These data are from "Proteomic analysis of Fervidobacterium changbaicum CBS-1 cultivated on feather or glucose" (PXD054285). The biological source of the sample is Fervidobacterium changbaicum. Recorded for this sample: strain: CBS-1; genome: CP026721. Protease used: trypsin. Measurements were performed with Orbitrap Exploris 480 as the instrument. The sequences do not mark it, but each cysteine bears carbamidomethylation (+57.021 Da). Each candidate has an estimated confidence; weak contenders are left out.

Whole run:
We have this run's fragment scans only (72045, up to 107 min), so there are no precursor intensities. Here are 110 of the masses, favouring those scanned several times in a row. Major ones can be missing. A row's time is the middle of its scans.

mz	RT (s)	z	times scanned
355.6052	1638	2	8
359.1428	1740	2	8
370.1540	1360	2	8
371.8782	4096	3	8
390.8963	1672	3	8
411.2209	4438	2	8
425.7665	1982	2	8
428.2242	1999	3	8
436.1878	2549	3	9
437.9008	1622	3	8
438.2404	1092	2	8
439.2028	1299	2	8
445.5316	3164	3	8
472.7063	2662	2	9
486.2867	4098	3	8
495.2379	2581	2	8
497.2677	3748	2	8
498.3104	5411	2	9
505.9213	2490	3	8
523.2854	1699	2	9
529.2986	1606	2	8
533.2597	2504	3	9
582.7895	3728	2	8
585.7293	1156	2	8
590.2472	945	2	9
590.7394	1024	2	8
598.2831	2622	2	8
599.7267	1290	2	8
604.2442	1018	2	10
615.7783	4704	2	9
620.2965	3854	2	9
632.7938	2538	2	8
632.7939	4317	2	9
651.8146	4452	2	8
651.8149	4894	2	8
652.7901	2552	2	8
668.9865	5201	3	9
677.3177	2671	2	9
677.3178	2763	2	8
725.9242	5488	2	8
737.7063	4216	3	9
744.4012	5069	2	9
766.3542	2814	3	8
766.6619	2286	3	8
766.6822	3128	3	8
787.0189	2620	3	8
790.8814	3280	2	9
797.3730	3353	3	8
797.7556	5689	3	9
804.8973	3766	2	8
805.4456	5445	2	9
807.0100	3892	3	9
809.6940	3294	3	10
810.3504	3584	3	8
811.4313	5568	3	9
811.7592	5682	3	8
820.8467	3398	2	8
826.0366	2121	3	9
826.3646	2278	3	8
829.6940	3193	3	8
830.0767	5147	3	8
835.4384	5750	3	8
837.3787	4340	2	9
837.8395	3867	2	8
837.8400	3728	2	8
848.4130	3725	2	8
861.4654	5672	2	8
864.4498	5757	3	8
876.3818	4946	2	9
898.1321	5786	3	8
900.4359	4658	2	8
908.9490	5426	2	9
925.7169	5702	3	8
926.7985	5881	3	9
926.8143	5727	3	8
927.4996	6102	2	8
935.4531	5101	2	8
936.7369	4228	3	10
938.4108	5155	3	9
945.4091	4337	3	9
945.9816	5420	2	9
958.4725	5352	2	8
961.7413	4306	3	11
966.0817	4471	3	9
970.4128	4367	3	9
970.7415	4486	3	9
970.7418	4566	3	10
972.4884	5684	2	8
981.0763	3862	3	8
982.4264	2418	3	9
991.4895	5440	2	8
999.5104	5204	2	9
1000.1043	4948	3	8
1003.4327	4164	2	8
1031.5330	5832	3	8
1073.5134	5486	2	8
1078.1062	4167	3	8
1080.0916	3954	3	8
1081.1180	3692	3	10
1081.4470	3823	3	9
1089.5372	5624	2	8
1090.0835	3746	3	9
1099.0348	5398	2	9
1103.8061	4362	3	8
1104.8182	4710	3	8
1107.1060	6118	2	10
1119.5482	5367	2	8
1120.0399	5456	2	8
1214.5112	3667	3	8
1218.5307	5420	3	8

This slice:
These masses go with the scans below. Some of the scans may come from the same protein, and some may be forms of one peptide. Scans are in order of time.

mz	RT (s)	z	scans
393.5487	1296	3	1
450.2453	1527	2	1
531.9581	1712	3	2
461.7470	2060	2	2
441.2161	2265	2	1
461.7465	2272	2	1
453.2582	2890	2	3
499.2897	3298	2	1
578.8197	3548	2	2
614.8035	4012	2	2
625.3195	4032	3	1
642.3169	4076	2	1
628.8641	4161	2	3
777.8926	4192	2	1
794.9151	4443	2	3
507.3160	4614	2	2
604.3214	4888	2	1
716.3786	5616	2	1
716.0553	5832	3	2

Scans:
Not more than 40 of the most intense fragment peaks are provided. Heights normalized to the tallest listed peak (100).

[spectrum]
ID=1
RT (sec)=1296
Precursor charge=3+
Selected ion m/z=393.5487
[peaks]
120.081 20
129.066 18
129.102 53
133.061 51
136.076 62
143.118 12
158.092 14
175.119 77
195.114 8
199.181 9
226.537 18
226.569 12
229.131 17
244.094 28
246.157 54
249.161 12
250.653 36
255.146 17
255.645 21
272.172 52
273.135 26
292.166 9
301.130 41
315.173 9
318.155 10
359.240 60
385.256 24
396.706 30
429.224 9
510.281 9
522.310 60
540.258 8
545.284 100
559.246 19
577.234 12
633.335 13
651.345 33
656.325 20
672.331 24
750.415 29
Assignment: HYKVEYIAR (99%)
From: 2,3,4,5-tetrahydropyridine-2,6-dicarboxylate N-acetyltransferase (dapD, A0ABX5QQ23)
Explained peaks: y_1 at 175.119; y_2 at 246.157; y_3 at 359.240; y_4 at 522.310; y_5 at 651.345; y_6 at 750.415; b_2 at 301.130; b_3 at 429.224; y_1-NH3 at 158.092; y_2-NH3 at 229.131; y_5-H2O at 633.335; b_4-H2O at 510.281; b_4-H2O++ at 255.645; a_2 at 273.135; internal-YK at 292.166; immonium Y at 136.076

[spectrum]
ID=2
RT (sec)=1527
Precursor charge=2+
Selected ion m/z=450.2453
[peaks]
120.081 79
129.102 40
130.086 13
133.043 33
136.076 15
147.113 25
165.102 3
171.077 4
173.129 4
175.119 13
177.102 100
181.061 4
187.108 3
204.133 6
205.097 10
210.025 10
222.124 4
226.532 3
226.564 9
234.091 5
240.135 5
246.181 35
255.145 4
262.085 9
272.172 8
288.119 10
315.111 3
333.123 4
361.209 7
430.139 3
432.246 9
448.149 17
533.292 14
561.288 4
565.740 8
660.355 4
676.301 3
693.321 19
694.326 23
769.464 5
Assignment: (pyro)-QKVDELGK (90%)
From: Band 7 domain-containing protein (CBS1_01350, A0ABX5QQV8)
Explained peaks: y_1 at 147.113; y_2 at 204.133; y_5 at 561.288; y_6 at 660.355; b_2 at 240.135; y_1-H2O at 129.102; y_1-NH3 at 130.086; y_2-NH3 at 187.108; b_2-H2O at 222.124

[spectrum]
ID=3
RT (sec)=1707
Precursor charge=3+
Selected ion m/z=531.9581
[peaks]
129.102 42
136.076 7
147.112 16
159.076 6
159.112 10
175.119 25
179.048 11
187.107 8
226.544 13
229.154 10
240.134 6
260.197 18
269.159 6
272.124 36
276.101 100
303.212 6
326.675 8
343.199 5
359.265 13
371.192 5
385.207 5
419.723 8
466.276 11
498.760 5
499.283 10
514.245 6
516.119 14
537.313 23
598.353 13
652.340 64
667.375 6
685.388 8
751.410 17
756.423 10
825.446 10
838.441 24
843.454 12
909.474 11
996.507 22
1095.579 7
Assignment: KQELVSASVDAYKR (80%); KQEIVSASVDAYKR (15%)
These differ only by I and L, which have the same mass.
From: Band 7 domain-containing protein (CBS1_01350, A0ABX5QQV8)
Explained peaks, assuming the first: y_1 at 175.119; y_2 at 303.212; y_3 at 466.276; y_4 at 537.313; y_4++ at 269.159; y_5 at 652.340; y_5++ at 326.675; y_6 at 751.410; y_7 at 838.441; y_7++ at 419.723; y_8 at 909.474; y_9 at 996.507; y_9++ at 498.760; y_10 at 1095.579; b_4 at 499.283; b_5 at 598.353; b_6 at 685.388; b_6++ at 343.199; b_7 at 756.423; b_8 at 843.454; b_2-NH3 at 240.134; b_6-H2O at 667.375; b_8-H2O at 825.446; internal-SA at 159.076; internal-VS-CO at 159.112; internal-VS at 187.107; internal-QEL at 371.192; immonium Y at 136.076

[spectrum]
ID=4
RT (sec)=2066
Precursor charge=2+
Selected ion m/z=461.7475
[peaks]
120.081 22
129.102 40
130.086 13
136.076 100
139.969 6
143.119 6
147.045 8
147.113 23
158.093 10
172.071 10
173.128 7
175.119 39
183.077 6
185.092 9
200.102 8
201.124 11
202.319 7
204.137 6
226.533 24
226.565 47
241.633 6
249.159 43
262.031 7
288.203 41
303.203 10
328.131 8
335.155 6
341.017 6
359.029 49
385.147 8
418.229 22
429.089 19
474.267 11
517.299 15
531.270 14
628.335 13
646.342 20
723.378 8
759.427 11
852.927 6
Assignment: YIEVDGVK (99%)
From: Band 7 domain-containing protein (CBS1_01350, A0ABX5QQV8)
Explained peaks: y_1 at 147.113; y_3 at 303.203; y_4 at 418.229; y_5 at 517.299; y_6 at 646.342; y_7 at 759.427; y_1-H2O at 129.102; y_1-NH3 at 130.086; y_6-H2O at 628.335; a_2 at 249.159; immonium Y at 136.076

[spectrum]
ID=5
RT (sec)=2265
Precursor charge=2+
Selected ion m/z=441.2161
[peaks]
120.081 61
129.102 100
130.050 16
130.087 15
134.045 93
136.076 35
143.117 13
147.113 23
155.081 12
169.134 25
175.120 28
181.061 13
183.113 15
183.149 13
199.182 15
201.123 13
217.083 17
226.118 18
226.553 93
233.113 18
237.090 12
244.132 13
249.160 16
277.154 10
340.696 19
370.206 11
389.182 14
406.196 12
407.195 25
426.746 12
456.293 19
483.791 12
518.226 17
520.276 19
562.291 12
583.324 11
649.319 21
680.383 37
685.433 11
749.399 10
Assignment: DKYIEVD (95%)
From: Band 7 domain-containing protein (CBS1_01350, A0ABX5QQV8)
Explained peaks: y_1 at 134.045; y_2 at 233.113; b_2 at 244.132; b_3 at 407.195; b_4 at 520.276; b_5 at 649.319; b_2-H2O at 226.118; b_3-H2O at 389.182; internal-YIE at 406.196; immonium Y at 136.076

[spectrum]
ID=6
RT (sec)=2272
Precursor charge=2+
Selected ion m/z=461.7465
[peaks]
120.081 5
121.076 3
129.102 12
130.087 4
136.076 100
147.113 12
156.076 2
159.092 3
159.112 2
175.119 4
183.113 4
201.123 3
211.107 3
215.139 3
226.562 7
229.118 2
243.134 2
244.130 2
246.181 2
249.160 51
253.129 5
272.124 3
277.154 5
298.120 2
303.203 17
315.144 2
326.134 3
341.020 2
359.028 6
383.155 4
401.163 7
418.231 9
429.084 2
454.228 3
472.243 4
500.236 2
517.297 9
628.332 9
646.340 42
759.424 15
The same precursor as scan 4, but 3 min later. Recurring here: scan 4's y_1, y_3, y_4, y_5, y_6 and y_7.
Assignment: YIEVDGVK (99%)
From: Band 7 domain-containing protein (CBS1_01350, A0ABX5QQV8)
Explained peaks: y_1 at 147.113; y_2 at 246.181; y_3 at 303.203; y_4 at 418.231; y_5 at 517.297; y_6 at 646.340; y_7 at 759.424; b_2 at 277.154; y_1-H2O at 129.102; y_1-NH3 at 130.087; y_6-H2O at 628.332; a_2 at 249.160; internal-EV-CO at 201.123; internal-EV-H2O at 211.107; internal-IE-CO at 215.139; internal-EV at 229.118; internal-IE at 243.134; internal-VDG at 272.124; internal-EVDG at 401.163; immonium Y at 136.076

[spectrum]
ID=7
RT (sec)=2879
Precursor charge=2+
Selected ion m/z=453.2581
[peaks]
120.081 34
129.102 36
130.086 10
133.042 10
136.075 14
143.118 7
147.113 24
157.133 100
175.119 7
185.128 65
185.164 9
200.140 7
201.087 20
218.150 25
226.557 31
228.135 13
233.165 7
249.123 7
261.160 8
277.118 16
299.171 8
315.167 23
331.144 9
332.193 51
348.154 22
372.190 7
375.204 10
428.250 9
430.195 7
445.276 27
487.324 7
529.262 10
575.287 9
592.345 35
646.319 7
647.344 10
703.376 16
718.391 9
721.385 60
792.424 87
Assignment: IAEFLNAK (99%)
From: Band 7 domain-containing protein (CBS1_01350, A0ABX5QQV8)
Explained peaks: y_1 at 147.113; y_2 at 218.150; y_3 at 332.193; y_4 at 445.276; y_5 at 592.345; y_6 at 721.385; y_7 at 792.424; b_2 at 185.128; y_1-H2O at 129.102; y_1-NH3 at 130.086; y_2-H2O at 200.140; y_3-NH3 at 315.167; y_4-NH3 at 428.250; y_6-H2O at 703.376; a_2 at 157.133; internal-AE at 201.087; internal-LN at 228.135; internal-FL-CO at 233.165; internal-EF-CO at 249.123; internal-FL at 261.160; internal-EF at 277.118; internal-LNA at 299.171; internal-AEF at 348.154; internal-FLN at 375.204; immonium F at 120.081
Likely also present: DKDAVLACGLVAK (3+, m/z 453.91): b_4 at 430.195; y_5 at 487.324; b_5 at 529.262; y_7 at 718.391

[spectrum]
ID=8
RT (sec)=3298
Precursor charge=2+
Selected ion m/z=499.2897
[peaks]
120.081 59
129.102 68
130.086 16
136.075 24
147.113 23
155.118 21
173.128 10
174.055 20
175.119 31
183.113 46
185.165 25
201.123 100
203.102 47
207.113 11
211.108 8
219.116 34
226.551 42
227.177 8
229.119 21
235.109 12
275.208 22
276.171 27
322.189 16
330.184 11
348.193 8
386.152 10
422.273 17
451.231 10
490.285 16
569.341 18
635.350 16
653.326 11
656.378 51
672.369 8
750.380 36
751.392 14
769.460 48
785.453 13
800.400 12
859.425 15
Assignment: unidentified

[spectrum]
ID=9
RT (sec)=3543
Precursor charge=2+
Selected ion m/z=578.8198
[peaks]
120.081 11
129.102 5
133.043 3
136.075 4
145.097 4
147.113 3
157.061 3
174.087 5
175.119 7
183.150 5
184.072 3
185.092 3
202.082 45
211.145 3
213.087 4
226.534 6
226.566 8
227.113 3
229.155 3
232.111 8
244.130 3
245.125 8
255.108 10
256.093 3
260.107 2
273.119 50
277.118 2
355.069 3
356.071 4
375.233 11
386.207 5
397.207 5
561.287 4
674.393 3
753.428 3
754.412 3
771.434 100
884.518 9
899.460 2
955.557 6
Assignment: NSAIPLADISR (99%)
From: 2,3,4,5-tetrahydropyridine-2,6-dicarboxylate N-acetyltransferase (dapD, A0ABX5QQ23)
Explained peaks: y_1 at 175.119; y_3 at 375.233; y_7 at 771.434; y_8 at 884.518; y_9 at 955.557; b_2 at 202.082; b_3 at 273.119; b_4 at 386.207; y_7-H2O at 753.428; y_7-NH3 at 754.412; b_2-H2O at 184.072; b_3-H2O at 255.108; b_3-NH3 at 256.093; a_2 at 174.087; a_3 at 245.125; internal-IP-CO at 183.150; internal-IP at 211.145; internal-PLAD at 397.207

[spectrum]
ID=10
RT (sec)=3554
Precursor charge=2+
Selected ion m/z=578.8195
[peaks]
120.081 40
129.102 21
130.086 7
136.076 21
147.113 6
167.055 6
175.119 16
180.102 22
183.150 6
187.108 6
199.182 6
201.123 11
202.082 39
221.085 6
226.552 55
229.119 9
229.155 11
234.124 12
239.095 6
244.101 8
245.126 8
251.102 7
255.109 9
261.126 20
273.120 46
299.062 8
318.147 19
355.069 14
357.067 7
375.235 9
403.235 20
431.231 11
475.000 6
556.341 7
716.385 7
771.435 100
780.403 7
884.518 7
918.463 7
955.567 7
Same precursor as scan 9 and at about the same time. The peaks in common include scan 9's b_2, b_3, y_1, y_3, y_7 and y_8.
Assignment: NSAIPLADISR (99%)
From: 2,3,4,5-tetrahydropyridine-2,6-dicarboxylate N-acetyltransferase (dapD, A0ABX5QQ23)
Explained peaks: y_1 at 175.119; y_3 at 375.235; y_7 at 771.435; y_8 at 884.518; b_2 at 202.082; b_3 at 273.120; b_3-H2O at 255.109; a_3 at 245.126

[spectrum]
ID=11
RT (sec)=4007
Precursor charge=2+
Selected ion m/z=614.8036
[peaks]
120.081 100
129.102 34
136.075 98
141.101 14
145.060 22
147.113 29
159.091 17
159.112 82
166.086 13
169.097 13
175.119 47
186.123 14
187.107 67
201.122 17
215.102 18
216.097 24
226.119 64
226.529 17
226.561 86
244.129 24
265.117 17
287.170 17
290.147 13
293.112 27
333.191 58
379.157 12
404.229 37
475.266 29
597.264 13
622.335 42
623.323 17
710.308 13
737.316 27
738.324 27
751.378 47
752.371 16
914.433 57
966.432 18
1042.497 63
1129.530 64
Assignment: VSGAYEFAAWK (99%)
From: Band 7 domain-containing protein (CBS1_01350, A0ABX5QQV8)
Explained peaks: y_1 at 147.113; y_2 at 333.191; y_3 at 404.229; y_4 at 475.266; y_5 at 622.335; y_6 at 751.378; y_7 at 914.433; y_9 at 1042.497; y_10 at 1129.530; b_2 at 187.107; b_3 at 244.129; y_1-H2O at 129.102; b_2-H2O at 169.097; b_3-H2O at 226.119; a_2 at 159.112; internal-SG at 145.060; internal-SGA at 216.097; internal-YE-CO at 265.117; internal-YE at 293.112; immonium F at 120.081; immonium Y at 136.075; immonium W at 159.091

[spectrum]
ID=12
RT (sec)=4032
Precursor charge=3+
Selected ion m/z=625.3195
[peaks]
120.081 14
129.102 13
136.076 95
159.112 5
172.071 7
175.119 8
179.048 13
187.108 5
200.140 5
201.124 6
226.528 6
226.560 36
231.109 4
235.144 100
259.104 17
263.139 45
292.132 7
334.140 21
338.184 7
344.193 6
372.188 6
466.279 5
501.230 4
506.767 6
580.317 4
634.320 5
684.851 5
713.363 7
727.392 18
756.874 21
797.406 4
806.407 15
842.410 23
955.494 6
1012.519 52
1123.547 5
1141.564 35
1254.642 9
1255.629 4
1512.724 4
Assignment: VYVSGNLEGIDFNKYR (99%)
From: 2,3,4,5-tetrahydropyridine-2,6-dicarboxylate N-acetyltransferase (dapD, A0ABX5QQ23)
Explained peaks: y_1 at 175.119; y_2 at 338.184; y_3 at 466.279; y_4 at 580.317; y_5 at 727.392; y_6 at 842.410; y_7 at 955.494; y_8 at 1012.519; y_8++ at 506.767; y_9 at 1141.564; y_10 at 1254.642; y_11++ at 684.851; y_12++ at 713.363; y_13 at 1512.724; y_13++ at 756.874; y_14++ at 806.407; b_2 at 263.139; y_9-H2O at 1123.547; y_14-H2O++ at 797.406; b_3-H2O at 344.193; a_2 at 235.144; internal-VS-CO at 159.112; internal-GN at 172.071; internal-VS at 187.108; internal-SGN at 259.104; internal-SGNL at 372.188; immonium F at 120.081; immonium Y at 136.076

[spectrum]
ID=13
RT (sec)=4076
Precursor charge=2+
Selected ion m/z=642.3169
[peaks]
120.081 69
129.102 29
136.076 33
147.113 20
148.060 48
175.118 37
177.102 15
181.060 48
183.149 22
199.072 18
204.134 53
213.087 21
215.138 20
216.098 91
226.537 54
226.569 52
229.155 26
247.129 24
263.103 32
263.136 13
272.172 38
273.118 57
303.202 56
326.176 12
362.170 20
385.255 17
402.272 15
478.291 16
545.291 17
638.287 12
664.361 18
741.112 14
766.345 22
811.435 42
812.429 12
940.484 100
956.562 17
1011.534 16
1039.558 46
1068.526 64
Assignment: SQGAEFDFVVGK (99%)
From: 2,3,4,5-tetrahydropyridine-2,6-dicarboxylate N-acetyltransferase (dapD, A0ABX5QQ23)
Explained peaks: y_1 at 147.113; y_2 at 204.134; y_3 at 303.202; y_4 at 402.272; y_6 at 664.361; y_7 at 811.435; y_8 at 940.484; y_10 at 1068.526; b_2 at 216.098; b_3 at 273.118; y_1-H2O at 129.102; b_2-NH3 at 199.072; internal-FD at 263.103; internal-DFV at 362.170; immonium F at 120.081

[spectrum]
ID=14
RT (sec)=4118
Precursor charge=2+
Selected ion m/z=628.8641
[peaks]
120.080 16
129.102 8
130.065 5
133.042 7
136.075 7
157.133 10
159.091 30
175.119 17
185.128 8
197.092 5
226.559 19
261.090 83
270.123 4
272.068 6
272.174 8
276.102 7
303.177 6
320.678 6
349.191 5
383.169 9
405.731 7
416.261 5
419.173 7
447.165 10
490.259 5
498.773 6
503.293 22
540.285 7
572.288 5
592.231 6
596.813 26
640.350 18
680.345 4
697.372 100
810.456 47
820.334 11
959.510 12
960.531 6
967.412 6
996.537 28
Assignment: ALIGDIAQNTLK (60%)
From: DeoR/GlpR transcriptional regulator (CBS1_05270, A0AAE5XBL3), if the peptide is right
Explained peaks: y_9 at 959.510; b_2 at 185.128; y_1-H2O at 129.102; a_2 at 157.133

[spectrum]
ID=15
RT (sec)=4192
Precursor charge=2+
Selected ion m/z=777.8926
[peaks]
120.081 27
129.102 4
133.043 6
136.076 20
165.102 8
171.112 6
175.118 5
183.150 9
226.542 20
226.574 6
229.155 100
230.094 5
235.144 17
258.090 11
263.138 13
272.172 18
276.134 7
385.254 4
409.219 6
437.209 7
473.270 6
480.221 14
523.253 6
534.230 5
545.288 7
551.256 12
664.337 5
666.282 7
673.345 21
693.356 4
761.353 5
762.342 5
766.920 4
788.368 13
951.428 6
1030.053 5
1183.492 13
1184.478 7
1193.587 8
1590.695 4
Compared with scan 12, this peptide measures about 319.17 Da lighter. Recurring here: scan 12's b_2. Moved by the same mass: that scan's y_6 to 523.253 (y_4 here), y_8 to 693.356 (y_6 here).
Assignment: VYVSGNLEGIDFNK (90%)
From: 2,3,4,5-tetrahydropyridine-2,6-dicarboxylate N-acetyltransferase (dapD, A0ABX5QQ23)
Explained peaks: y_4 at 523.253; y_6 at 693.356; y_11 at 1193.587; b_2 at 263.138; y_1-H2O at 129.102; a_2 at 235.144; immonium F at 120.081; immonium Y at 136.076

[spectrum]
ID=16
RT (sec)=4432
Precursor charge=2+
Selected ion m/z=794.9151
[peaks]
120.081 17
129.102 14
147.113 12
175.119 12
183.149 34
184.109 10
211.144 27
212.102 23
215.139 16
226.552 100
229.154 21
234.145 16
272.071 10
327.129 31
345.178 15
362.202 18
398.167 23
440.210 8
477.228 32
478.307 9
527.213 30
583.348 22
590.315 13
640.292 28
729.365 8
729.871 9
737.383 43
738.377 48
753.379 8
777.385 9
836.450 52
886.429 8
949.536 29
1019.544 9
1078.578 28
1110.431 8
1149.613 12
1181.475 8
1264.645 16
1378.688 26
Assignment: IPNDAEIVFIDQSK (99%)
From: Band 7 domain-containing protein (CBS1_01350, A0ABX5QQV8)
Explained peaks: y_1 at 147.113; y_2 at 234.145; y_3 at 362.202; y_4 at 477.228; y_5 at 590.315; y_6 at 737.383; y_7 at 836.450; y_8 at 949.536; y_9 at 1078.578; y_10 at 1149.613; y_11 at 1264.645; y_12 at 1378.688; y_13++ at 738.377; b_2 at 211.144; b_4 at 440.210; b_6 at 640.292; b_7 at 753.379; y_1-H2O at 129.102; y_3-NH3 at 345.178; y_13-H2O++ at 729.365; a_2 at 183.149; internal-PN-CO at 184.109; internal-PN at 212.102; internal-PND at 327.129; internal-PNDA at 398.167; internal-PNDAE at 527.213; immonium F at 120.081; y_13-H2O++ 13C at 729.871

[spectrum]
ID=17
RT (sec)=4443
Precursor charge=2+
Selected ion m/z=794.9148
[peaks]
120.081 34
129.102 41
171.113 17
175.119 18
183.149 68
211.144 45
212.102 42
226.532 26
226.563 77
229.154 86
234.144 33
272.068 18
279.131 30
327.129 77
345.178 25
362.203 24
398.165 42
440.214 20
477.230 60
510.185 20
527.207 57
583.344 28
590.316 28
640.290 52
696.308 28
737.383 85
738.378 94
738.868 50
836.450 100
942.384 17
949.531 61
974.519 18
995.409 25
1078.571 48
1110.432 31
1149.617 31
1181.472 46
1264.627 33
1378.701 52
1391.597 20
The same precursor as scan 16 and at about the same time. The peaks in common include scan 16's y_6, y_7, y_8, y_9, y_10, y_11, y_12 and y_13++.
Assignment: IPNDAEIVFIDQSK (99%)
From: Band 7 domain-containing protein (CBS1_01350, A0ABX5QQV8)
Explained peaks: y_2 at 234.144; y_3 at 362.203; y_4 at 477.230; y_5 at 590.316; y_6 at 737.383; y_7 at 836.450; y_8 at 949.531; y_9 at 1078.571; y_10 at 1149.617; y_11 at 1264.627; y_12 at 1378.701; y_13++ at 738.378; b_2 at 211.144; b_4 at 440.214; b_6 at 640.290; y_1-H2O at 129.102; y_3-NH3 at 345.178; a_2 at 183.149; internal-PN at 212.102; internal-PND at 327.129; internal-PNDA at 398.165; internal-PNDAE at 527.207; immonium F at 120.081

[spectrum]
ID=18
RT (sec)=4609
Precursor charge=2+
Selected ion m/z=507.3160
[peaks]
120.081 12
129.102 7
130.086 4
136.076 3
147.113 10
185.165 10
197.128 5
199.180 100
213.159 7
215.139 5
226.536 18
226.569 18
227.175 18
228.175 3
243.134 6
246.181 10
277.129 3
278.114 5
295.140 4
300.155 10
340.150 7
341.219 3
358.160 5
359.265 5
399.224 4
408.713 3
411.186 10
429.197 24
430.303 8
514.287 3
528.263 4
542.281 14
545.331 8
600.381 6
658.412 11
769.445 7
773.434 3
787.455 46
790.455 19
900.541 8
Assignment: LIEIDALVK (99%)
From: Band 7 domain-containing protein (CBS1_01350, A0ABX5QQV8)
Explained peaks: y_1 at 147.113; y_2 at 246.181; y_3 at 359.265; y_4 at 430.303; y_5 at 545.331; y_6 at 658.412; y_7 at 787.455; y_8 at 900.541; b_2 at 227.175; y_1-H2O at 129.102; y_1-NH3 at 130.086; y_7-H2O at 769.445; a_2 at 199.180; internal-LV-CO at 185.165; internal-LV at 213.159; internal-IE-CO at 215.139; internal-IE at 243.134; internal-IDA at 300.155; internal-EID-H2O at 340.150; internal-EID at 358.160; internal-DALV at 399.224; internal-EIDA at 429.197

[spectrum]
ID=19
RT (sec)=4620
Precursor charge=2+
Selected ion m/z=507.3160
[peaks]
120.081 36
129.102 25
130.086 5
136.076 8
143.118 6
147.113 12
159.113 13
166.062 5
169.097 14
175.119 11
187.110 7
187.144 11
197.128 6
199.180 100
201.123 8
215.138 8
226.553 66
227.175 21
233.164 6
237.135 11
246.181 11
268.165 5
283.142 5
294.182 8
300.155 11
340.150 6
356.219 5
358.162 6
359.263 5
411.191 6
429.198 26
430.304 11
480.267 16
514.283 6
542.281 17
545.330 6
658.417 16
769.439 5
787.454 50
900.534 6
Same precursor as scan 18 and at about the same time. Shared peaks include scan 18's y_1, y_2, y_3, y_4, y_5, y_6, y_7 and y_8.
Assignment: LIEIDALVK (99%)
From: Band 7 domain-containing protein (CBS1_01350, A0ABX5QQV8)
Explained peaks: y_1 at 147.113; y_2 at 246.181; y_3 at 359.263; y_4 at 430.304; y_5 at 545.330; y_6 at 658.417; y_7 at 787.454; y_8 at 900.534; b_2 at 227.175; b_3 at 356.219; y_1-H2O at 129.102; y_1-NH3 at 130.086; y_7-H2O at 769.439; a_2 at 199.180; internal-IDA at 300.155; internal-EID-H2O at 340.150; internal-EID at 358.162; internal-EIDA at 429.198

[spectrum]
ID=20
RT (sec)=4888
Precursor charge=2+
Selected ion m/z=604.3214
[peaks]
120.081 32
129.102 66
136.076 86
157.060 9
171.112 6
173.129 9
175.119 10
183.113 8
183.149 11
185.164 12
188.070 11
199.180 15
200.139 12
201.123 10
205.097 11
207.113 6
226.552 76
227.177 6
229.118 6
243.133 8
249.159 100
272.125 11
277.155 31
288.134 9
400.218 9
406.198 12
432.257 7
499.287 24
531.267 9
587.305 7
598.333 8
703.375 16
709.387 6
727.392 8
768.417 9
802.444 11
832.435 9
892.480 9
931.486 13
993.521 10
Relative to scan 4, this peptide measures about 285.15 Da heavier. Moved by the same mass: scan 4's y_1 to 432.257 (y_3 here), y_4 to 703.375 (y_6 here), y_5 to 802.444 (y_7 here), y_6 to 931.486 (y_8 here).
Assignment: YIEVDGVKVW (99%)
From: Band 7 domain-containing protein (CBS1_01350, A0ABX5QQV8)
Explained peaks: y_1 at 205.097; y_3 at 432.257; y_6 at 703.375; y_7 at 802.444; y_8 at 931.486; b_2 at 277.155; b_3 at 406.198; a_2 at 249.159; internal-VDG at 272.125; internal-DGVK at 400.218; immonium Y at 136.076

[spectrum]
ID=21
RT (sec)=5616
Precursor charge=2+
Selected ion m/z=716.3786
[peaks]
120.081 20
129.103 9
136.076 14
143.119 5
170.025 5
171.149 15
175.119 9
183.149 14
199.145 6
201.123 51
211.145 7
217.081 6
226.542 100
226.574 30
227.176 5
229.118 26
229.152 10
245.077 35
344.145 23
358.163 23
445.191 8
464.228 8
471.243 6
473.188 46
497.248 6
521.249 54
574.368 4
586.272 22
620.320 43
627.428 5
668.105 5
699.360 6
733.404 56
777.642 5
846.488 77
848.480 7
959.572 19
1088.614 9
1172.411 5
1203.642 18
Assignment: EDIEVIMTGGVIR (60%)
From: DeoR/GlpR transcriptional regulator (CBS1_05270, A0AAE5XBL3), if the peptide is right
Explained peaks: y_1 at 175.119; y_7 at 733.404; y_8 at 846.488; b_2 at 245.077; b_3 at 358.163; b_5 at 586.272; b_6 at 699.360; a_2 at 217.081

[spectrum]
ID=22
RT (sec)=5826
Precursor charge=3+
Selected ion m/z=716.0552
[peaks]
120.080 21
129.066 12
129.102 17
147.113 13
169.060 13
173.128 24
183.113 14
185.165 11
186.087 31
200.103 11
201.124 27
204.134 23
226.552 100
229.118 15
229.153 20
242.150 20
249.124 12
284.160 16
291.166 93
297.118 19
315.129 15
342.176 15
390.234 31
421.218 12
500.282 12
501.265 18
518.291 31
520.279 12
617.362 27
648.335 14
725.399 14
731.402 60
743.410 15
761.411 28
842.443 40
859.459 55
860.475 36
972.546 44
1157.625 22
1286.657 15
Assignment: VTTFAQLVEGQLQNVQVSGK (99%)
From: Band 7 domain-containing protein (CBS1_01350, A0ABX5QQV8)
Explained peaks: y_1 at 147.113; y_2 at 204.134; y_3 at 291.166; y_4 at 390.234; y_5 at 518.291; y_6 at 617.362; y_7 at 731.402; y_8 at 859.459; y_9 at 972.546; y_11 at 1157.625; y_12 at 1286.657; b_2 at 201.124; b_5 at 520.279; b_6 at 648.335; b_7 at 761.411; y_1-H2O at 129.102; y_5-H2O at 500.282; y_5-NH3 at 501.265; y_8-NH3 at 842.443; b_2-H2O at 183.113; b_3-H2O at 284.160; b_7-H2O at 743.410; a_2 at 173.128; internal-GQ at 186.087; internal-AQ at 200.103; internal-VE at 229.118; internal-QL at 242.150; internal-TF at 249.124; internal-EGQ-H2O at 297.118; internal-EGQ at 315.129; internal-QNV at 342.176; immonium F at 120.080

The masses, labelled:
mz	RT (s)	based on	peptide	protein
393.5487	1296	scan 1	HYKVEYIAR	dapD
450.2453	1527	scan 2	(pyro)-QKVDELGK	Band 7 domain-containing protein (A0ABX5QQV8)
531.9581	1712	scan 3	KQELVSASVDAYKR (I or L uncertain)	Band 7 domain-containing protein (A0ABX5QQV8)
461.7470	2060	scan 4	YIEVDGVK	Band 7 domain-containing protein (A0ABX5QQV8)
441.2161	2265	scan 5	DKYIEVD	Band 7 domain-containing protein (A0ABX5QQV8)
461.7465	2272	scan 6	YIEVDGVK	Band 7 domain-containing protein (A0ABX5QQV8)
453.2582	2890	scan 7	IAEFLNAK	Band 7 domain-containing protein (A0ABX5QQV8)
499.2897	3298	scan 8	not assigned	-
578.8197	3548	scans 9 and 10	NSAIPLADISR	dapD
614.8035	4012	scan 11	VSGAYEFAAWK	Band 7 domain-containing protein (A0ABX5QQV8)
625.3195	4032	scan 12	VYVSGNLEGIDFNKYR	dapD
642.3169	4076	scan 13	SQGAEFDFVVGK	dapD
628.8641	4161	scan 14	ALIGDIAQNTLK (uncertain)	DeoR/GlpR transcriptional regulator (A0AAE5XBL3), if the peptide is right
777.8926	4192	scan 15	VYVSGNLEGIDFNK	dapD
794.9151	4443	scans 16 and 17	IPNDAEIVFIDQSK	Band 7 domain-containing protein (A0ABX5QQV8)
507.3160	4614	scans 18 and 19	LIEIDALVK	Band 7 domain-containing protein (A0ABX5QQV8)
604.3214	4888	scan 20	YIEVDGVKVW	Band 7 domain-containing protein (A0ABX5QQV8)
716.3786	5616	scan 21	EDIEVIMTGGVIR (uncertain)	DeoR/GlpR transcriptional regulator (A0AAE5XBL3), if the peptide is right
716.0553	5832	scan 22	VTTFAQLVEGQLQNVQVSGK	Band 7 domain-containing protein (A0ABX5QQV8)

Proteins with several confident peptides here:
- Scans 1, 9, 10, 12, 13 and 15: 5 peptides of 2,3,4,5-tetrahydropyridine-2,6-dicarboxylate N-acetyltransferase (dapD, A0ABX5QQ23). These scans cover residues 30-57 and 80-99 of its 248 residues.
- Scans 2, 3, 4, 5, 6, 7, 11, 16, 17, 18, 19, 20 and 22: 10 peptides of Band 7 domain-containing protein (CBS1_01350, A0ABX5QQV8). These scans cover residues 30-41, 43-56, 96-137, 147-157 and 180-196 of its 221 residues.